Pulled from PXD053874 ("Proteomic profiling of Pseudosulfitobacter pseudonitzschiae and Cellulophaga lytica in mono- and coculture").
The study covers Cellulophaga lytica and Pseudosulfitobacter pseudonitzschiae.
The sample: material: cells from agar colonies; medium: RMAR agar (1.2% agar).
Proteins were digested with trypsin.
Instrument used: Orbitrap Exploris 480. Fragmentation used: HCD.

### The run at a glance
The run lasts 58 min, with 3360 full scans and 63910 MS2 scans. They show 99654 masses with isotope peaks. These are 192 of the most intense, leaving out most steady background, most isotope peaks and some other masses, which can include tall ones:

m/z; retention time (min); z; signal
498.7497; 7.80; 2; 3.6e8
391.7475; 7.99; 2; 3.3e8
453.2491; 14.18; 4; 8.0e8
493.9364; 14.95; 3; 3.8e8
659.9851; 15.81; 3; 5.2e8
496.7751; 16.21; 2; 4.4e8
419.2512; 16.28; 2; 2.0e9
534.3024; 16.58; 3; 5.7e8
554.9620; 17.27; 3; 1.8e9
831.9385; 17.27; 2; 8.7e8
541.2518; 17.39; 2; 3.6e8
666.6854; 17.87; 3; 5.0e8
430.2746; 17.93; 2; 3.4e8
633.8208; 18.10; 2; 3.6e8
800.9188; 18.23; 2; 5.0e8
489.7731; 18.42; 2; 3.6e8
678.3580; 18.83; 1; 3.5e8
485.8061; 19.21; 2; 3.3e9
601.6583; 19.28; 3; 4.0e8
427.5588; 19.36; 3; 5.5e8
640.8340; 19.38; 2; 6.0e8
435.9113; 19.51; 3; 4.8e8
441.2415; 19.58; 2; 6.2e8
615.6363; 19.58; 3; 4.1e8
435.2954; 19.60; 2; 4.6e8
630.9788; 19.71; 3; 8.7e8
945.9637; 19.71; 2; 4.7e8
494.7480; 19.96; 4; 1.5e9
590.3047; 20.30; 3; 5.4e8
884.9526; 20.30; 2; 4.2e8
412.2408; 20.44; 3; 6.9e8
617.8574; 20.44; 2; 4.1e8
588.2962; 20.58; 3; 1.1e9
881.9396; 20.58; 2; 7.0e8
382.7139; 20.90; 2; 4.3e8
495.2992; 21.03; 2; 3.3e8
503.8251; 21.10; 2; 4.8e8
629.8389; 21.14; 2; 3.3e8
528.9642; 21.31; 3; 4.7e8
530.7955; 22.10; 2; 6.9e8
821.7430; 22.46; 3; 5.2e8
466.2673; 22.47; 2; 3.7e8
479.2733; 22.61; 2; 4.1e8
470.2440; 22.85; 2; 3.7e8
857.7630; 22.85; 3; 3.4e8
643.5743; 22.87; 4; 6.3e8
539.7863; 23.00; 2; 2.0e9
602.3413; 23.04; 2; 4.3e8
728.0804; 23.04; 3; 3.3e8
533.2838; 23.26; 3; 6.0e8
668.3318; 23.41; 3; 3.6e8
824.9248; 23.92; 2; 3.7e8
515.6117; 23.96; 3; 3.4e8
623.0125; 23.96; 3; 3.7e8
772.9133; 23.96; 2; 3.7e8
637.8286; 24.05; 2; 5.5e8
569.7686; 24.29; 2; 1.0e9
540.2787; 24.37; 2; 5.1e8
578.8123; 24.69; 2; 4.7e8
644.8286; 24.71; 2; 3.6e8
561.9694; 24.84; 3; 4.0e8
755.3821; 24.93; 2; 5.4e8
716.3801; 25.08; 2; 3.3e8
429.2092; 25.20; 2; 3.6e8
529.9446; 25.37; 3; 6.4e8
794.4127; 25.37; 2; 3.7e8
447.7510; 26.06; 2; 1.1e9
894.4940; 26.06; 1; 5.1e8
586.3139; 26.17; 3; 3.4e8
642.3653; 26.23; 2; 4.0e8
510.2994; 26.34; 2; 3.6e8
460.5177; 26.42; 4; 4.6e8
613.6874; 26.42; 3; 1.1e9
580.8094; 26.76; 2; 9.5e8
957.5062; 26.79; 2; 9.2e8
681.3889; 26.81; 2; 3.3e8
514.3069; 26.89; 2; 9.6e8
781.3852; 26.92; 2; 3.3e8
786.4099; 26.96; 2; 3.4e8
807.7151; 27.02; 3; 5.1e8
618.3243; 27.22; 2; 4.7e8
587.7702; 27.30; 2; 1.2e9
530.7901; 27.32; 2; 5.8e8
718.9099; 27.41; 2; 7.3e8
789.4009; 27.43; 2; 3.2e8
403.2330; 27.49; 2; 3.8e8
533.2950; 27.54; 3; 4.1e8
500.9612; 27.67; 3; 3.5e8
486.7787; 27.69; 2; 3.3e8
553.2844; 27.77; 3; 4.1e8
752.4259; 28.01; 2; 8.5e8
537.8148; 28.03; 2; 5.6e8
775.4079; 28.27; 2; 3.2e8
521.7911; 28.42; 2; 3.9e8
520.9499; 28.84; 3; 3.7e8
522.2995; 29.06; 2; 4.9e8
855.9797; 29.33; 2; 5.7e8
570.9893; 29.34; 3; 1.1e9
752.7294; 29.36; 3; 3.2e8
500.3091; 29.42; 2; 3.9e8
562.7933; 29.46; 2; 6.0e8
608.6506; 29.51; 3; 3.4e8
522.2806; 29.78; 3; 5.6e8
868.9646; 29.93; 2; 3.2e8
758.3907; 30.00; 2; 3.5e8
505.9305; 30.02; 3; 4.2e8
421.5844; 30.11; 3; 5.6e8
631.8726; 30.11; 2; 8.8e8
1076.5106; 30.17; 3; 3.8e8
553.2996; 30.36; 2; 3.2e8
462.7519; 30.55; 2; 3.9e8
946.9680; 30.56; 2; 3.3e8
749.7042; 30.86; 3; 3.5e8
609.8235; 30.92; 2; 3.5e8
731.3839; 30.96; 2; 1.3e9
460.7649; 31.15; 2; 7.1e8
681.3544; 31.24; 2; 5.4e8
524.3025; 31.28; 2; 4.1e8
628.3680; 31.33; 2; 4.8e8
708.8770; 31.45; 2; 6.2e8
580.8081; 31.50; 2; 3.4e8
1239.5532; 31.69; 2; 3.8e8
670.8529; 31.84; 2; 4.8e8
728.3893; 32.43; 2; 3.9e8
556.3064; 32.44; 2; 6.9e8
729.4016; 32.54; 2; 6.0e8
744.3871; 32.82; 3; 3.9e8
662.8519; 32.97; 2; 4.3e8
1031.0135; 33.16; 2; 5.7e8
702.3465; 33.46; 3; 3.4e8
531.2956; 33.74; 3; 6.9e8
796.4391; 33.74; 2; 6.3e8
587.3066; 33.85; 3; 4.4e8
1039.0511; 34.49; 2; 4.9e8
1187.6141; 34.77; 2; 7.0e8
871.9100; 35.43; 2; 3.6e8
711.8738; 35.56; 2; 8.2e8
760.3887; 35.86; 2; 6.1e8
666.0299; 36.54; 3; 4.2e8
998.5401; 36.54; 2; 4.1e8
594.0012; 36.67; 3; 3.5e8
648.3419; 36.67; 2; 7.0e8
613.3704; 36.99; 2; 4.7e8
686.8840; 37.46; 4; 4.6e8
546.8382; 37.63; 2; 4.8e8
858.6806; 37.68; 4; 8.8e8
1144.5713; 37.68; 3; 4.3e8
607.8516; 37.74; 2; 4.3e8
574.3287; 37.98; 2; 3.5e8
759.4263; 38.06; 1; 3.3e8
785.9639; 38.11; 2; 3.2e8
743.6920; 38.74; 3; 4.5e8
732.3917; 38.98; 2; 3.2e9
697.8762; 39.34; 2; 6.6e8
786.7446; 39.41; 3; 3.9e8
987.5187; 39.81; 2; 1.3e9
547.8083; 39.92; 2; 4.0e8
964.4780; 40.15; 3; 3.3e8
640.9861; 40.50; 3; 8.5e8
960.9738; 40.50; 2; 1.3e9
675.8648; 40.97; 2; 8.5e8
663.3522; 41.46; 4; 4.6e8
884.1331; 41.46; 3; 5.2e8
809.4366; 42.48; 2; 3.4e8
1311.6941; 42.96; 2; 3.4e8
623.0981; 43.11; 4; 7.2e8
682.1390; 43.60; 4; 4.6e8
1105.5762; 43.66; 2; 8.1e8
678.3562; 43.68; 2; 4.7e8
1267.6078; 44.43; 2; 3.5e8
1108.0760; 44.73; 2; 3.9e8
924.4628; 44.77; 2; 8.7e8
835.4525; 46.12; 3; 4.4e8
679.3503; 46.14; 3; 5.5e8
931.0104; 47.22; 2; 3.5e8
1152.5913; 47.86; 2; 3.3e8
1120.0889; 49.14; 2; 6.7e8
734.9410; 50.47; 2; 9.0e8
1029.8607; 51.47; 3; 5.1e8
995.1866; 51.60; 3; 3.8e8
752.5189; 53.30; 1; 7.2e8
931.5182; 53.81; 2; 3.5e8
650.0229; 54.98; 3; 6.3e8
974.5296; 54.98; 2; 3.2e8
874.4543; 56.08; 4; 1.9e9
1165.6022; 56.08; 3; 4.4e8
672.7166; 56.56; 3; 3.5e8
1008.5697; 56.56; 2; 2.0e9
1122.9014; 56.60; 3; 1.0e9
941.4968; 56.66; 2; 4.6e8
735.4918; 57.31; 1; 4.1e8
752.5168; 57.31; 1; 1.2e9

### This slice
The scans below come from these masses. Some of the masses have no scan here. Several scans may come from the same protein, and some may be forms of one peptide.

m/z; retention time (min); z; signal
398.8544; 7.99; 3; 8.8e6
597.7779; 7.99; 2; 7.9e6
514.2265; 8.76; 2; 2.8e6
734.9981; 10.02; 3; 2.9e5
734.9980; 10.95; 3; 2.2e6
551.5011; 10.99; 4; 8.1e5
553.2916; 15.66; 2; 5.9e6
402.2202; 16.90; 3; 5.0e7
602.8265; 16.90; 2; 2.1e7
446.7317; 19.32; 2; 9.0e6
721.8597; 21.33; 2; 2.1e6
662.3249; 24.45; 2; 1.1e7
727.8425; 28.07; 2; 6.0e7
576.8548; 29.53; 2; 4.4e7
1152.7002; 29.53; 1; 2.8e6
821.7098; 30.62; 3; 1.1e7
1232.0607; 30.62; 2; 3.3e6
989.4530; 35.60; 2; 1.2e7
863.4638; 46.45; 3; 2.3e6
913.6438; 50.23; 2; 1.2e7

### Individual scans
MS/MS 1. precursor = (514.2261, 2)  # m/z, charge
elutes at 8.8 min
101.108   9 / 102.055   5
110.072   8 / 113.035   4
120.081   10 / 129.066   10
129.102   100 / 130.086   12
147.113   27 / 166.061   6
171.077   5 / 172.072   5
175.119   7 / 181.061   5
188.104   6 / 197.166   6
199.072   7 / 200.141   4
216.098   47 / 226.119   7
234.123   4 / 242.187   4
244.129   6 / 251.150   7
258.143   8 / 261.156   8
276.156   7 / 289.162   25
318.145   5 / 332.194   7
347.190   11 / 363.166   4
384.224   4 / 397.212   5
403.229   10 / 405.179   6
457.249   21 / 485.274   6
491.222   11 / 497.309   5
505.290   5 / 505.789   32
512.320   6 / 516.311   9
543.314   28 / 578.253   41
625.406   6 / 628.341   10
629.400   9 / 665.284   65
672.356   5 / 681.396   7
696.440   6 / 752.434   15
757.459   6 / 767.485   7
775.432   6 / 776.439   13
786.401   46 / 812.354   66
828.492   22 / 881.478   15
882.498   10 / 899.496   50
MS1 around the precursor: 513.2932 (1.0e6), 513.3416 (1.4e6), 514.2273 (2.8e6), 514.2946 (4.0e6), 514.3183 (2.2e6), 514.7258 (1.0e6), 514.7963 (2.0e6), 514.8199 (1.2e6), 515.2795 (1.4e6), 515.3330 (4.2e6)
Putative peptide: TNFSSSDNR
Estimated probability: 99%
From: Gliding motility-associated lipoprotein GldJ (Celly_2068, F0REB5)
Identified fragments: {"immonium F": 120.081, "y1": 175.119, "a2": 188.104, "b2-NH3": 199.072, "b2": 216.098, "y2": 289.162, "b3": 363.166, "y4": 491.222, "y5": 578.253, "y6": 665.284, "y7": 812.354}
Probable second peptide in the scan: KAAQIIAANK (2+), giving y1 147.113, b2 200.141, y2 261.156, y3 332.194, y4 403.229, b5 512.320, y5 516.311, b6 625.406, y6 629.400, b7 696.440, y7 757.459, y8 828.492

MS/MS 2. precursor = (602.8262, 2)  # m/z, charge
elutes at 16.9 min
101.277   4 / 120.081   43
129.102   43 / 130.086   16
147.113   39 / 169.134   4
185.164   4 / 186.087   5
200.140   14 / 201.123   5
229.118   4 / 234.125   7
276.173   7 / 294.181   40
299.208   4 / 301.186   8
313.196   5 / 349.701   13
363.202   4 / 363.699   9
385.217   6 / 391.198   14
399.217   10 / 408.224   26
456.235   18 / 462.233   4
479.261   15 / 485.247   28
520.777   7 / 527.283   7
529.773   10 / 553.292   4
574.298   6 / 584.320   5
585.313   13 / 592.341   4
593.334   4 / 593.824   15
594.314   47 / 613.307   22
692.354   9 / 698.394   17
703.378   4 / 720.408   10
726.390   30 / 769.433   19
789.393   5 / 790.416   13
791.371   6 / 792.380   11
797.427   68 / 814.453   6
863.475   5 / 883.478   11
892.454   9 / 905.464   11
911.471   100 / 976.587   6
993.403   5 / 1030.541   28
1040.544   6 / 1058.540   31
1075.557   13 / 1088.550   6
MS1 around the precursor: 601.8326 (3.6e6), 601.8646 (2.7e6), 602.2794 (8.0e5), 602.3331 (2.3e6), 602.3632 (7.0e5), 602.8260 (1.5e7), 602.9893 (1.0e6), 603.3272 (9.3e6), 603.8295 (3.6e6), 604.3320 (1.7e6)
Putative peptide: VGRGDQLANFK
Estimated probability: 99%
From: Gliding motility-associated lipoprotein GldJ (Celly_2068, F0REB5)
Identified fragments: {"immonium F": 120.081, "a2": 129.102, "y1-NH3": 130.086, "y1": 147.113, "internal AN": 186.087, "b5-H2O++": 234.125, "y2-H2O": 276.173, "y2": 294.181, "b3": 313.196, "b7++": 363.699, "y3-NH3": 391.198, "b8++": 399.217, "y3": 408.224, "b9++": 456.235, "y4-NH3": 462.233, "y4": 479.261, "b5": 485.247, "b10++": 529.773, "y10++": 553.292, "a6": 585.313, "y5": 592.341, "precursor-H2O++": 593.824, "precursor-NH3++": 594.314, "b6": 613.307, "a7": 698.394, "y6-NH3": 703.378, "y6": 720.408, "b7": 726.390, "a8": 769.433, "b8": 797.427, "a9": 883.478, "y8": 892.454, "b9": 911.471, "y9-H2O": 1030.541, "b10": 1058.540, "y10-NH3": 1088.550}

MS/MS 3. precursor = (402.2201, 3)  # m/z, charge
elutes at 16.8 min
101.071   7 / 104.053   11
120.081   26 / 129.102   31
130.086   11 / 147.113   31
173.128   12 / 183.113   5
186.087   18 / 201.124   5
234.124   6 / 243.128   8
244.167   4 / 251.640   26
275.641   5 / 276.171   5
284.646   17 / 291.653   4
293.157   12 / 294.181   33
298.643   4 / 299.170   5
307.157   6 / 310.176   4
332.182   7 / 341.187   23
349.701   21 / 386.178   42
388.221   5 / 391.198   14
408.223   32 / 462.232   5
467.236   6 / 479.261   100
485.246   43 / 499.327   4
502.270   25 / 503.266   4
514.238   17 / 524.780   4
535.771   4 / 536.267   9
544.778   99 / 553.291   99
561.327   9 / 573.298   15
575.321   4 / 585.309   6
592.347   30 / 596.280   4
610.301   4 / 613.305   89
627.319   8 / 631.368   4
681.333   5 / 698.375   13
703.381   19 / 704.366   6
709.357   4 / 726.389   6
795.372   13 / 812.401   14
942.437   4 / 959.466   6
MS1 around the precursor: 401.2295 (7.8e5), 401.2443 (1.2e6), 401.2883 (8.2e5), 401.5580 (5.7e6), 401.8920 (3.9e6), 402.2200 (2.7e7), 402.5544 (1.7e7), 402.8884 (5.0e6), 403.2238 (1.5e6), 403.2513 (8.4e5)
Same neutral mass as scan 2, in a different charge state and at about the same time. Shared peaks include that scan's b6, b7, y1, y2, y3, y4, y5 and y10++.
Putative peptide: VGRGDQLANFK
Estimated probability: 99%
From: Gliding motility-associated lipoprotein GldJ (Celly_2068, F0REB5)
Identified fragments: {"immonium Q": 101.071, "immonium F": 120.081, "a2": 129.102, "y1-NH3": 130.086, "y1": 147.113, "internal AN": 186.087, "b5-H2O++": 234.124, "b5++": 243.128, "y2-H2O": 276.171, "y2": 294.181, "b6-NH3++": 298.643, "internal LAN": 299.170, "b6++": 307.157, "internal GRGD": 386.178, "y3-NH3": 391.198, "y3": 408.223, "y4-NH3": 462.232, "b5-H2O": 467.236, "y4": 479.261, "b5": 485.246, "y9++": 524.780, "y10-NH3++": 544.778, "y10++": 553.291, "y5-NH3": 575.321, "a6": 585.309, "y5": 592.347, "b6-NH3": 596.280, "b6": 613.305, "y6-NH3": 703.381, "b7-NH3": 709.357, "b7": 726.389}

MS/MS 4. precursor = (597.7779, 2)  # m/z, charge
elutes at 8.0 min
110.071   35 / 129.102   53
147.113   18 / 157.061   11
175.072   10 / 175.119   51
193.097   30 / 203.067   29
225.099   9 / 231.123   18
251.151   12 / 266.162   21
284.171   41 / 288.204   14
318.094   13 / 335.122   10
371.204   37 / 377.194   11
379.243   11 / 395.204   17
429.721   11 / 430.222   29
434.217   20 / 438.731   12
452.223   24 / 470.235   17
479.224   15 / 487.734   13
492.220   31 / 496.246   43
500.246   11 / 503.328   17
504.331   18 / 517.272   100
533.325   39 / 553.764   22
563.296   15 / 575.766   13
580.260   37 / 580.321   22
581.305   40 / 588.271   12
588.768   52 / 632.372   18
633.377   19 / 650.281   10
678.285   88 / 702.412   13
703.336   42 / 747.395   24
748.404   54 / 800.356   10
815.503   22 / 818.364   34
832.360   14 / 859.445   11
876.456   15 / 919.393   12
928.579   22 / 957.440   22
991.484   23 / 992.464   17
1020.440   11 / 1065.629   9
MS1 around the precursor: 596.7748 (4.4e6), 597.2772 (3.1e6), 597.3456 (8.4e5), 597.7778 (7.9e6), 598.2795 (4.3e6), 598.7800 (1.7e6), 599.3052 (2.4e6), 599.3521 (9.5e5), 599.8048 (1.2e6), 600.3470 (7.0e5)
Putative peptide: GYRDGEPGSTR
Estimated probability: 99%
From: Gliding motility-associated lipoprotein GldJ (Celly_2068, F0REB5)
Identified fragments: {"y1": 175.119, "a2": 193.097, "b3": 377.194, "y9-NH3++": 479.224, "y9++": 487.734, "b4": 492.220, "y5-NH3": 500.246, "y5": 517.272, "b6": 678.285, "y7": 703.336, "y8-H2O": 800.356, "y8": 818.364, "b8": 832.360, "b9": 919.393, "y9-NH3": 957.440, "b10": 1020.440}

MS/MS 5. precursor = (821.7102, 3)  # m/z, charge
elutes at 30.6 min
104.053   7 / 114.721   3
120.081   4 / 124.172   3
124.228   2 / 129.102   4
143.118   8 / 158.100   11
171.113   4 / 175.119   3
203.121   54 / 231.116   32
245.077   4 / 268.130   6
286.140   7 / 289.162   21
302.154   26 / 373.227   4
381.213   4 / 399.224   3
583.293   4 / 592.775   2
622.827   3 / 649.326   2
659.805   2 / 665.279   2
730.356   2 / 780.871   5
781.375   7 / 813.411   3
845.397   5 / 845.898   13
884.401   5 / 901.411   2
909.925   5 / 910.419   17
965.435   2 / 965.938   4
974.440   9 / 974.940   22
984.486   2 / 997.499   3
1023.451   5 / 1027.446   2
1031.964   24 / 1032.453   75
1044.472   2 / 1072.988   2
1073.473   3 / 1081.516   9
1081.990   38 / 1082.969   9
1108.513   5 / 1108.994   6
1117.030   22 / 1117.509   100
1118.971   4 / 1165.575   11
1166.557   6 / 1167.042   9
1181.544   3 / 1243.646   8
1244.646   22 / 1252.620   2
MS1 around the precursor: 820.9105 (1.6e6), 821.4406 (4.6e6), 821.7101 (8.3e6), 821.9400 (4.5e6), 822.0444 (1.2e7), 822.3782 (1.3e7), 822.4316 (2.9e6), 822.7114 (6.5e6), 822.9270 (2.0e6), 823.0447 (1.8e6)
Against scan 1, this peptide measures about 1435.67 Da heavier. Recurring here: that scan's y1, y2 and y6.
Putative peptide: MVAVDEEETYLRTNFSSSDNR
Estimated probability: 99%
From: Gliding motility-associated lipoprotein GldJ (Celly_2068, F0REB5)
Identified fragments: {"immonium M": 104.053, "immonium F": 120.081, "y1": 175.119, "a2": 203.121, "b2": 231.116, "internal AVD": 286.140, "y2": 289.162, "b3": 302.154, "y6": 665.279, "y12++": 730.356, "y13++": 780.871, "y13++ isotope": 781.375, "y14++": 845.397, "y15-NH3++": 901.411, "y15++": 909.925, "y16-H2O++": 965.435, "y16-NH3++": 965.938, "y16++": 974.440, "y17-NH3++": 1023.451, "y9": 1027.446, "y17++": 1031.964}

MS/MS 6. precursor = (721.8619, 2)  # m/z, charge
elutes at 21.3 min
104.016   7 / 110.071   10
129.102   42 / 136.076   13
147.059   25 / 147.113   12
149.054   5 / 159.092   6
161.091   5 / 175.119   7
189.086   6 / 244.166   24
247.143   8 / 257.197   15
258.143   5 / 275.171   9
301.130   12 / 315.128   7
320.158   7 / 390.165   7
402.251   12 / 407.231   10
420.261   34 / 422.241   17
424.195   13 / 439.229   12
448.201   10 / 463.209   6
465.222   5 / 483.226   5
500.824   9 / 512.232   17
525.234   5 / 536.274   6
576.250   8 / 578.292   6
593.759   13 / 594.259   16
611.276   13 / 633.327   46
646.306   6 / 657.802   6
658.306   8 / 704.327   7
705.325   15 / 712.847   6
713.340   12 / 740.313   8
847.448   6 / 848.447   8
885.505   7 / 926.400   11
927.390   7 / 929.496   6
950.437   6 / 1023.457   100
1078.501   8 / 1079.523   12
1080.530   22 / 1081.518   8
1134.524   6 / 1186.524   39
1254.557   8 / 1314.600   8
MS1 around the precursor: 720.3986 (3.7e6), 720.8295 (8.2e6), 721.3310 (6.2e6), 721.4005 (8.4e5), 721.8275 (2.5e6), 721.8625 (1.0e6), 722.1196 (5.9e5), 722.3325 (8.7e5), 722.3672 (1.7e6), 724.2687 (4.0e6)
Putative peptide: KKYPWEGDYTR
Estimated probability: 99%
From: Gliding motility-associated lipoprotein GldJ (Celly_2068, F0REB5)
Identified fragments: {"immonium Y": 136.076, "immonium W": 159.092, "y1": 175.119, "b2": 257.197, "b3-H2O": 402.251, "b3": 420.261, "y3": 439.229, "y8++": 512.232, "y9++": 593.759, "y5-NH3": 594.259, "y5": 611.276, "y10++": 657.802, "y10++ isotope": 658.306, "precursor-H2O++": 712.847, "precursor-NH3++": 713.340, "y6": 740.313, "y7": 926.400, "y8": 1023.457, "y9": 1186.524, "y10": 1314.600}

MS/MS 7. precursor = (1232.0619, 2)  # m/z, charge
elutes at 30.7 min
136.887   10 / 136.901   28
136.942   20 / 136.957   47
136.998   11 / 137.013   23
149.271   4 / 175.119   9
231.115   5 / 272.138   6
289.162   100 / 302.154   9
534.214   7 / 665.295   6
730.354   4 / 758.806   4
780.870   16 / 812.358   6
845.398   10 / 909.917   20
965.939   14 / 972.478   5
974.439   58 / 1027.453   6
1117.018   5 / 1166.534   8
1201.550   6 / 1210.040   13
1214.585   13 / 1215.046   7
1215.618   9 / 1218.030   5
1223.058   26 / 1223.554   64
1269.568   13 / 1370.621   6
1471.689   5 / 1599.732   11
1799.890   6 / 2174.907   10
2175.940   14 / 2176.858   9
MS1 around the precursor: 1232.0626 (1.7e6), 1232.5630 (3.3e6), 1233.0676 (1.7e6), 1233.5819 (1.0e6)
The same neutral mass as scan 5, in a different charge state and at about the same time. The peaks in common include scan 5's y2, y6, y9, y12++, y13++, y14++, y15++ and y16++.
Putative peptide: MVAVDEEETYLRTNFSSSDNR
Estimated probability: 99%
From: Gliding motility-associated lipoprotein GldJ (Celly_2068, F0REB5)
Identified fragments: {"y1": 175.119, "b2": 231.115, "y2-NH3": 272.138, "y2": 289.162, "b3": 302.154, "y6": 665.295, "y12++": 730.354, "y13++": 780.870, "y7": 812.358, "y14++": 845.398, "y15++": 909.917, "y16-NH3++": 965.939, "y16++": 974.439, "y9": 1027.453, "y19++": 1117.018, "y20++": 1166.534, "precursor-H2O++": 1223.058, "precursor-NH3++": 1223.554}

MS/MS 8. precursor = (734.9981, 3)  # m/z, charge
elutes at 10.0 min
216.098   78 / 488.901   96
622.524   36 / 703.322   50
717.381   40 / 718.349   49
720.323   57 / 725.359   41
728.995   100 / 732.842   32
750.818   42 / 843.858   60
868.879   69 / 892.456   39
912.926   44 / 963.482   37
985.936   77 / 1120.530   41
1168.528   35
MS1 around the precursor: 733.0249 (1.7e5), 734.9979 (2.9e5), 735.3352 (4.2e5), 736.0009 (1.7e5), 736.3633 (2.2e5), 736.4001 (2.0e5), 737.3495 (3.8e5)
Putative peptide: TNFSSSDNRGYRDGEPGSTR
Estimated probability: 60%
From: Gliding motility-associated lipoprotein GldJ (Celly_2068, F0REB5), if the peptide is right
Identified fragments: {"b2": 216.098, "precursor-H2O+++": 728.995, "y13++": 732.842, "b13++": 750.818, "b15++": 843.858, "y16-NH3++": 868.879, "y18-NH3++": 985.936}

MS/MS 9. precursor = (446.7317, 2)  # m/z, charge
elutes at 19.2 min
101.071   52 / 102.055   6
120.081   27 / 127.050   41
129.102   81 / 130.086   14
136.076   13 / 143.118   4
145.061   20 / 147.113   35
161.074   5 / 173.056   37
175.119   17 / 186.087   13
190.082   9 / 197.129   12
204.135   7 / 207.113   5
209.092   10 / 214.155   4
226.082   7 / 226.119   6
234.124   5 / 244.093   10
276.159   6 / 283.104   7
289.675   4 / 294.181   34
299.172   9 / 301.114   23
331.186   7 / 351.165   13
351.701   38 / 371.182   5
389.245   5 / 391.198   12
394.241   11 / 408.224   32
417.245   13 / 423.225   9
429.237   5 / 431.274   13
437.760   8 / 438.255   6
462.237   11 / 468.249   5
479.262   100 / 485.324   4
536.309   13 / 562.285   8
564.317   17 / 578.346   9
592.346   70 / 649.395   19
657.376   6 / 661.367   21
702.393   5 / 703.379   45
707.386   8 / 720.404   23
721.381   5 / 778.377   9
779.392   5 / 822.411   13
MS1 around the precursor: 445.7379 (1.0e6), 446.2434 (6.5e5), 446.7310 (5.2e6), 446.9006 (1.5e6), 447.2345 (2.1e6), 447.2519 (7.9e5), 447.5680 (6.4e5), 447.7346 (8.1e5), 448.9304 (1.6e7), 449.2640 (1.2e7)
Against scan 2, this peptide measures about 312.19 Da lighter. Recurring here: that scan's y1, y2, y3, y4, y5 and y6. Shifted by that mass: scan 2's b5 to 173.056 (b2 here), b6 to 301.114 (b3 here).
Putative peptide: GDQLANFK
Estimated probability: 99%
From: Gliding motility-associated lipoprotein GldJ (Celly_2068, F0REB5)
Identified fragments: {"immonium Q": 101.071, "immonium F": 120.081, "y1-H2O": 129.102, "y1-NH3": 130.086, "a2": 145.061, "y1": 147.113, "b2": 173.056, "internal AN": 186.087, "internal DQ": 244.093, "b3-H2O": 283.104, "y2": 294.181, "internal LAN": 299.172, "b3": 301.114, "y3-NH3": 391.198, "y3": 408.224, "y4-NH3": 462.237, "y4": 479.262, "y5": 592.346, "y6-NH3": 703.379, "y6": 720.404}

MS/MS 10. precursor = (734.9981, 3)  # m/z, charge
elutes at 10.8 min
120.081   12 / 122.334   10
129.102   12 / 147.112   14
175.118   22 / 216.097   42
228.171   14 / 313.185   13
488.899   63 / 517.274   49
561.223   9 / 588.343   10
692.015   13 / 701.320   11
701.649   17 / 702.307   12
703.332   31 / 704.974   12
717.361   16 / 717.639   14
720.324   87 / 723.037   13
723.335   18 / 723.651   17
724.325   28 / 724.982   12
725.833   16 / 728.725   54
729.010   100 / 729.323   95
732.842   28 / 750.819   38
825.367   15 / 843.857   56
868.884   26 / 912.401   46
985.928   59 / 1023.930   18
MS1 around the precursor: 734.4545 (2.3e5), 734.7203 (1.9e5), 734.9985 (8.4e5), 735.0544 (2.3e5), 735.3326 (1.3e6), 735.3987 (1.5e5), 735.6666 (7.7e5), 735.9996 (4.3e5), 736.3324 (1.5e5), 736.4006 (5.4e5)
Against scan 4, the neutral mass is about 1008.43 Da heavier. The peaks in common include that scan's y1, y5 and y7.
Putative peptide: TNFSSSDNRGYRDGEPGSTR
Estimated probability: 85%
From: Gliding motility-associated lipoprotein GldJ (Celly_2068, F0REB5)
Identified fragments: {"immonium F": 120.081, "y1": 175.118, "b2": 216.097, "y5": 517.274, "y7": 703.332, "y13-NH3++": 724.325, "precursor-NH3+++": 729.323, "y13++": 732.842, "b13++": 750.819, "y15-NH3++": 825.367, "b15++": 843.857, "y16-NH3++": 868.884, "y17-NH3++": 912.401, "y18-NH3++": 985.928}

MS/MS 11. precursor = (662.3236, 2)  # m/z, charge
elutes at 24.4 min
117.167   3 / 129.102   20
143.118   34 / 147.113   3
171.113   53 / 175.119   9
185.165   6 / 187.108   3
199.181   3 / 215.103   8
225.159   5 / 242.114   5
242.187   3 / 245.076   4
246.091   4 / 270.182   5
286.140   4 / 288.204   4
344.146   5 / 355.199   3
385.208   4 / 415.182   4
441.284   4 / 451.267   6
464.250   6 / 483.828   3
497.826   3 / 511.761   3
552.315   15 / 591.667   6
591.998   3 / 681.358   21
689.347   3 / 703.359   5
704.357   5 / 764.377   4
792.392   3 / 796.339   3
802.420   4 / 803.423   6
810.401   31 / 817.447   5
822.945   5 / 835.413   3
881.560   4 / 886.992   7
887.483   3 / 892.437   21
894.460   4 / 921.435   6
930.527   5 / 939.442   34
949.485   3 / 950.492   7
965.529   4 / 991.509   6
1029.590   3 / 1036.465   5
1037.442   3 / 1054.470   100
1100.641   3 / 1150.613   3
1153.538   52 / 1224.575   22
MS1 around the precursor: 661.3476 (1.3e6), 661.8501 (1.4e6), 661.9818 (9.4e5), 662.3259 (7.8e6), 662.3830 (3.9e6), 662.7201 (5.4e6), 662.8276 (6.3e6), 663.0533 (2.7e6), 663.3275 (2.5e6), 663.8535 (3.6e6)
Putative peptide: VAVDEEETYLR
Estimated probability: 99%
From: Gliding motility-associated lipoprotein GldJ (Celly_2068, F0REB5)
Identified fragments: {"a2": 143.118, "b2": 171.113, "y1": 175.119, "internal VD-CO": 187.108, "internal VD": 215.103, "a3": 242.187, "internal DE": 245.076, "b3": 270.182, "internal AVD": 286.140, "y2": 288.204, "internal VDE": 344.146, "b4": 385.208, "internal AVDE": 415.182, "y3": 451.267, "y4": 552.315, "y5": 681.358, "y6-H2O": 792.392, "y6": 810.401, "y7-H2O": 921.435, "y7": 939.442, "y8-NH3": 1037.442, "y8": 1054.470, "y9": 1153.538, "y10": 1224.575}

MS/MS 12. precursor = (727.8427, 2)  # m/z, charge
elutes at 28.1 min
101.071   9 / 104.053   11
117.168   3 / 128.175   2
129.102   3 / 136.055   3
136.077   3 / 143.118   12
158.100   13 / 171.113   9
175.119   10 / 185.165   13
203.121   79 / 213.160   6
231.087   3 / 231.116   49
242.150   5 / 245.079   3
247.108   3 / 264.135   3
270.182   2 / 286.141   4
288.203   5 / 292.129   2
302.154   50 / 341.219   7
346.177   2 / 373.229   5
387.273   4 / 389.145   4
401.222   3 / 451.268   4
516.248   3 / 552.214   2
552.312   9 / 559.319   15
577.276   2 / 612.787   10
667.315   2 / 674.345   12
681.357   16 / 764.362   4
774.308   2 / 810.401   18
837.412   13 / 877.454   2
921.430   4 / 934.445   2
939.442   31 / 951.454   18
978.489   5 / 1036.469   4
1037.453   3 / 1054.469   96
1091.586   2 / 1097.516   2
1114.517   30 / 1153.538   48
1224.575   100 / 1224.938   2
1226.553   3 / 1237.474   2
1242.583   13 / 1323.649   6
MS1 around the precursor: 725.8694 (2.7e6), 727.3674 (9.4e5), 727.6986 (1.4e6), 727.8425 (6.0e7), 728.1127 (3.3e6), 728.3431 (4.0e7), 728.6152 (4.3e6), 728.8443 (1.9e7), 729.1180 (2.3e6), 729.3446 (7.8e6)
Compared with scan 11, this peptide measures about 131.04 Da heavier. Recurring here: scan 11's y3, y4, y5, y6, y7, y8, y9 and y10. Moved by the same mass: that scan's b2 to 302.154 (b3 here), b3 to 401.222 (b4 here), b4 to 516.248 (b5 here).
Putative peptide: MVAVDEEETYLR
Estimated probability: 90%
From: Gliding motility-associated lipoprotein GldJ (Celly_2068, F0REB5)
Identified fragments: {"immonium M": 104.053, "immonium Y": 136.077, "internal VA-CO": 143.118, "internal VA": 171.113, "y1": 175.119, "a2": 203.121, "b2": 231.116, "internal DE": 245.079, "internal VAV": 270.182, "internal AVD": 286.141, "y2": 288.203, "b3": 302.154, "a4": 373.229, "b4": 401.222, "y3": 451.268, "b5": 516.248, "y4": 552.312, "y9++": 577.276, "y10++": 612.787, "y5": 681.357, "y6": 810.401, "y7-H2O": 921.430, "y7": 939.442, "y8-NH3": 1037.453, "y8": 1054.469, "y9": 1153.538, "y10": 1224.575, "y11": 1323.649}

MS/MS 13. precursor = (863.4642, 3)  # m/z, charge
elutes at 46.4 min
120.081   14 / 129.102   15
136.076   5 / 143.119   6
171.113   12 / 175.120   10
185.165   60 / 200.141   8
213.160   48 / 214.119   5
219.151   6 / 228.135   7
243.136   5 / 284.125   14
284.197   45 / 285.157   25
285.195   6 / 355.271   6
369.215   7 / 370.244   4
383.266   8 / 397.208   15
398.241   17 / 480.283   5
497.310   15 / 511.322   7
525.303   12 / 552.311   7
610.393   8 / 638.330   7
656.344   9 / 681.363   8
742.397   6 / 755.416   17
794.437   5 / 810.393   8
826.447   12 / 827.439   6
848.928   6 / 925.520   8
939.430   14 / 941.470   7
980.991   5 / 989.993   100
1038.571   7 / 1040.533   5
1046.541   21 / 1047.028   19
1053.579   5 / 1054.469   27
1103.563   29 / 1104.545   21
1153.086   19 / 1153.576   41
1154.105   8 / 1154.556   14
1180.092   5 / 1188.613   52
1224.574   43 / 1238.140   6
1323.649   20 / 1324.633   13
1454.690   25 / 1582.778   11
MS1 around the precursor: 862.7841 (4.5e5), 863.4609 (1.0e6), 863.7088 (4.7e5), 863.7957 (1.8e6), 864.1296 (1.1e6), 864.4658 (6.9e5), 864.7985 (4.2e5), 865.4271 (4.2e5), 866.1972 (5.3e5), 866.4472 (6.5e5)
Compared with scan 12, the neutral mass is about 1133.70 Da heavier. The peaks in common include scan 12's y1, y4, y5, y6, y7, y8, y10 and y11.
Putative peptide: IVAVNLPGEIKMVAVDEEETYLR
Estimated probability: 99%
From: Gliding motility-associated lipoprotein GldJ (Celly_2068, F0REB5)
Identified fragments: {"immonium Y": 136.076, "internal VA-CO": 143.119, "internal VA": 171.113, "y1": 175.120, "a2": 185.165, "internal NL-CO": 200.141, "b2": 213.160, "internal VN": 214.119, "internal NL": 228.135, "internal EI": 243.136, "internal PGE": 284.125, "b3": 284.197, "internal AVN": 285.157, "a4": 355.271, "b4": 383.266, "internal LPGE": 397.208, "internal AVNL": 398.241, "b5-NH3": 480.283, "b5": 497.310, "internal PGEIK": 525.303, "y4": 552.311, "b6": 610.393, "internal PGEIKM": 656.344, "y5": 681.363, "y6": 810.393, "y7": 939.430, "y16++": 941.470, "y17-H2O++": 980.991, "y17++": 989.993, "y18++": 1046.541, "y8": 1054.469, "y19++": 1103.563, "y20++": 1153.086, "y21-NH3++": 1180.092, "y21++": 1188.613, "y10": 1224.574, "y22++": 1238.140, "y11": 1323.649, "y12": 1454.690, "y13": 1582.778}

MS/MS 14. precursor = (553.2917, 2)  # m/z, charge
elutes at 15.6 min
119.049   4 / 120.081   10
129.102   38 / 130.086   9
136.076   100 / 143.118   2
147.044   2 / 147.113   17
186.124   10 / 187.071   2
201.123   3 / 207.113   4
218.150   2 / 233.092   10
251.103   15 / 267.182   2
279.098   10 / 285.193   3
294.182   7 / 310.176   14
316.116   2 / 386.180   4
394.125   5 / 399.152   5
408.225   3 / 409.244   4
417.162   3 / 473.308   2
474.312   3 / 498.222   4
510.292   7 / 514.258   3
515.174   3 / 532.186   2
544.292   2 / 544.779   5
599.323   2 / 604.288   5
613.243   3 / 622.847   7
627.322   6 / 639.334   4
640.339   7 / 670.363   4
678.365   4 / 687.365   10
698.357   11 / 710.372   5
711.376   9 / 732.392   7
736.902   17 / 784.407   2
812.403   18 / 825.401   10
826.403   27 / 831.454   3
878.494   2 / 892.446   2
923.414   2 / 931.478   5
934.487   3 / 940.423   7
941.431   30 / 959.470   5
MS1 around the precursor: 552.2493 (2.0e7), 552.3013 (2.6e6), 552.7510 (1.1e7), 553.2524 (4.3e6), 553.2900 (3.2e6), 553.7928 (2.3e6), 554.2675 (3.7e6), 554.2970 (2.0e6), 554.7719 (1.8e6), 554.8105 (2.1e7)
Compared with scan 2, this peptide measures about 99.07 Da lighter. Recurring here: scan 2's y1, y2, y3 and y8. Moved by the same mass: scan 2's b5 to 386.180 (b4 here), b7 to 627.322 (b6 here), b8 to 698.357 (b7 here), b9 to 812.403 (b8 here), b10 to 959.470 (b9 here).
Putative peptide: GRGDQLANFK
Estimated probability: 99%
From: Gliding motility-associated lipoprotein GldJ (Celly_2068, F0REB5)
Identified fragments: {"immonium F": 120.081, "y1-H2O": 129.102, "y1-NH3": 130.086, "y1": 147.113, "y2": 294.182, "b4": 386.180, "y3": 408.225, "precursor-H2O++": 544.292, "precursor-NH3++": 544.779, "a6": 599.323, "b6": 627.322, "a7": 670.363, "b7": 698.357, "a8": 784.407, "b8": 812.403, "y8": 892.446, "a9": 931.478, "b9": 959.470}

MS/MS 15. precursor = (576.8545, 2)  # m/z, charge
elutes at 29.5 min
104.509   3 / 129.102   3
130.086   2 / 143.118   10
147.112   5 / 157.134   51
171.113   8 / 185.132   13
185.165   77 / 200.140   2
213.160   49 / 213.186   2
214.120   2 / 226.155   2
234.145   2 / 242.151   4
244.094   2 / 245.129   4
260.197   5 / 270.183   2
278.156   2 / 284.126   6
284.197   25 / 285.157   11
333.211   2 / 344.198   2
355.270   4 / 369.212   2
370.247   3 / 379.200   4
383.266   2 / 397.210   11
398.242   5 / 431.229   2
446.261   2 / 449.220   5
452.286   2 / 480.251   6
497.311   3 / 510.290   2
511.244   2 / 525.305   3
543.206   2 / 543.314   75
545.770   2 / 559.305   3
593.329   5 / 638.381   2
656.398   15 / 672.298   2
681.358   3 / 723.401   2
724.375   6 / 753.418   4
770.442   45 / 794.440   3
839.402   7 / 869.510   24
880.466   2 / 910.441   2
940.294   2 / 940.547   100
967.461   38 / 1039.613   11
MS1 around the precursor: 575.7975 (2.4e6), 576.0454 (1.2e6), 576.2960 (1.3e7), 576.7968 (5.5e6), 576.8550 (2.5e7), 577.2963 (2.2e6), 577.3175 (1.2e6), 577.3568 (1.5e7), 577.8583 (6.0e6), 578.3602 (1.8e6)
Compared with scan 13, this peptide measures about 1435.68 Da lighter. Recurring here: that scan's b2, b3, b4 and b5.
Putative peptide: IVAVNLPGEIK
Estimated probability: 99%
From: Gliding motility-associated lipoprotein GldJ (Celly_2068, F0REB5)
Identified fragments: {"y1-H2O": 129.102, "y1-NH3": 130.086, "internal VA-CO": 143.118, "y1": 147.112, "internal VA": 171.113, "a2": 185.165, "b2": 213.160, "internal VN": 214.120, "y2": 260.197, "internal VAV": 270.183, "internal PGE": 284.126, "b3": 284.197, "internal AVN": 285.157, "a4": 355.270, "b4": 383.266, "internal LPGE": 397.210, "internal AVNL": 398.242, "y4": 446.261, "b5": 497.311, "y5-H2O": 525.305, "y5": 543.314, "y6-H2O": 638.381, "y6": 656.398, "y7-NH3": 753.418, "y7": 770.442, "y8": 869.510, "y9": 940.547, "y10": 1039.613}
Probable second peptide in the scan: AIGADMLTTMK (2+), giving b3 242.151, y2 278.156, y3 379.200, y4 480.251, y5 593.329, y6 724.375, y7 839.402, y8 910.441, y9 967.461

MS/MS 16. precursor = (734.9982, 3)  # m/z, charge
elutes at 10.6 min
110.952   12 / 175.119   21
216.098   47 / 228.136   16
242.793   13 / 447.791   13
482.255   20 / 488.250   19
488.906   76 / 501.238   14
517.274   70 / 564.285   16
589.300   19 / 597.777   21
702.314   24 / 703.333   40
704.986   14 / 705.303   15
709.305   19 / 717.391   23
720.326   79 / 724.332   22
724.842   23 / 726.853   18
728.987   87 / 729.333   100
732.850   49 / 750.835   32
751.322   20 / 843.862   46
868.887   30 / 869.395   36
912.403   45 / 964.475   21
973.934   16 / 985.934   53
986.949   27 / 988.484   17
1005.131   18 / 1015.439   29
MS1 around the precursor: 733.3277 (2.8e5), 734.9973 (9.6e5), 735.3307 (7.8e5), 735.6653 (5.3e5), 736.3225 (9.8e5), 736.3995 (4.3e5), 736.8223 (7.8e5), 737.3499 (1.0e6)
Same precursor as scan 10 and at about the same time. Shared peaks include that scan's b2, b13++, b15++, y1, y5, y7 and y13++.
Putative peptide: TNFSSSDNRGYRDGEPGSTR
Estimated probability: 90%
From: Gliding motility-associated lipoprotein GldJ (Celly_2068, F0REB5)
Identified fragments: {"y1": 175.119, "b2": 216.098, "y5": 517.274, "y11++": 597.777, "y7": 703.333, "y13-NH3++": 724.332, "precursor-H2O+++": 728.987, "precursor-NH3+++": 729.333, "y13++": 732.850, "b13++": 750.835, "b15++": 843.862, "y16-NH3++": 868.887, "y16-NH3++ isotope": 869.395, "y17-NH3++": 912.403, "y18-NH3++": 985.934}

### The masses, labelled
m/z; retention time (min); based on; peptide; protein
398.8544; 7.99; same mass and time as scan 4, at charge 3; GYRDGEPGSTR; Gliding motility-associated lipoprotein GldJ (F0REB5)
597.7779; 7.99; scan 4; GYRDGEPGSTR; Gliding motility-associated lipoprotein GldJ (F0REB5)
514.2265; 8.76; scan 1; TNFSSSDNR; Gliding motility-associated lipoprotein GldJ (F0REB5)
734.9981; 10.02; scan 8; TNFSSSDNRGYRDGEPGSTR (uncertain); Gliding motility-associated lipoprotein GldJ (F0REB5), if the peptide is right
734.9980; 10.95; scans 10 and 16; TNFSSSDNRGYRDGEPGSTR; Gliding motility-associated lipoprotein GldJ (F0REB5)
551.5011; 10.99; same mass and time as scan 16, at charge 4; TNFSSSDNRGYRDGEPGSTR; Gliding motility-associated lipoprotein GldJ (F0REB5)
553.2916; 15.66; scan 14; GRGDQLANFK; Gliding motility-associated lipoprotein GldJ (F0REB5)
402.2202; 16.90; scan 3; VGRGDQLANFK; Gliding motility-associated lipoprotein GldJ (F0REB5)
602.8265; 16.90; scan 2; VGRGDQLANFK; Gliding motility-associated lipoprotein GldJ (F0REB5)
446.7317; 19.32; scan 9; GDQLANFK; Gliding motility-associated lipoprotein GldJ (F0REB5)
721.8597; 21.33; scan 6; KKYPWEGDYTR; Gliding motility-associated lipoprotein GldJ (F0REB5)
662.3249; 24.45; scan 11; VAVDEEETYLR; Gliding motility-associated lipoprotein GldJ (F0REB5)
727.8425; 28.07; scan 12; MVAVDEEETYLR; Gliding motility-associated lipoprotein GldJ (F0REB5)
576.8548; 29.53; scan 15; IVAVNLPGEIK; Gliding motility-associated lipoprotein GldJ (F0REB5)
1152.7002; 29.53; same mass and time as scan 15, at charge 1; IVAVNLPGEIK; Gliding motility-associated lipoprotein GldJ (F0REB5)
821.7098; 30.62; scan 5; MVAVDEEETYLRTNFSSSDNR; Gliding motility-associated lipoprotein GldJ (F0REB5)
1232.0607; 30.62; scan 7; MVAVDEEETYLRTNFSSSDNR; Gliding motility-associated lipoprotein GldJ (F0REB5)
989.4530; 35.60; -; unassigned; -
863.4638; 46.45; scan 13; IVAVNLPGEIKMVAVDEEETYLR; Gliding motility-associated lipoprotein GldJ (F0REB5)
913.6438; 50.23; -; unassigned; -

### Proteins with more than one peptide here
- Scans 1, 2, 3, 4, 5, 6, 7, 9, 10, 11, 12, 13, 14, 15 and 16: 12 peptides of Gliding motility-associated lipoprotein GldJ (Celly_2068, F0REB5). These scans cover residues 283-293, 298-308 and 403-445 of its 555 residues. Scan 8 may belong here too.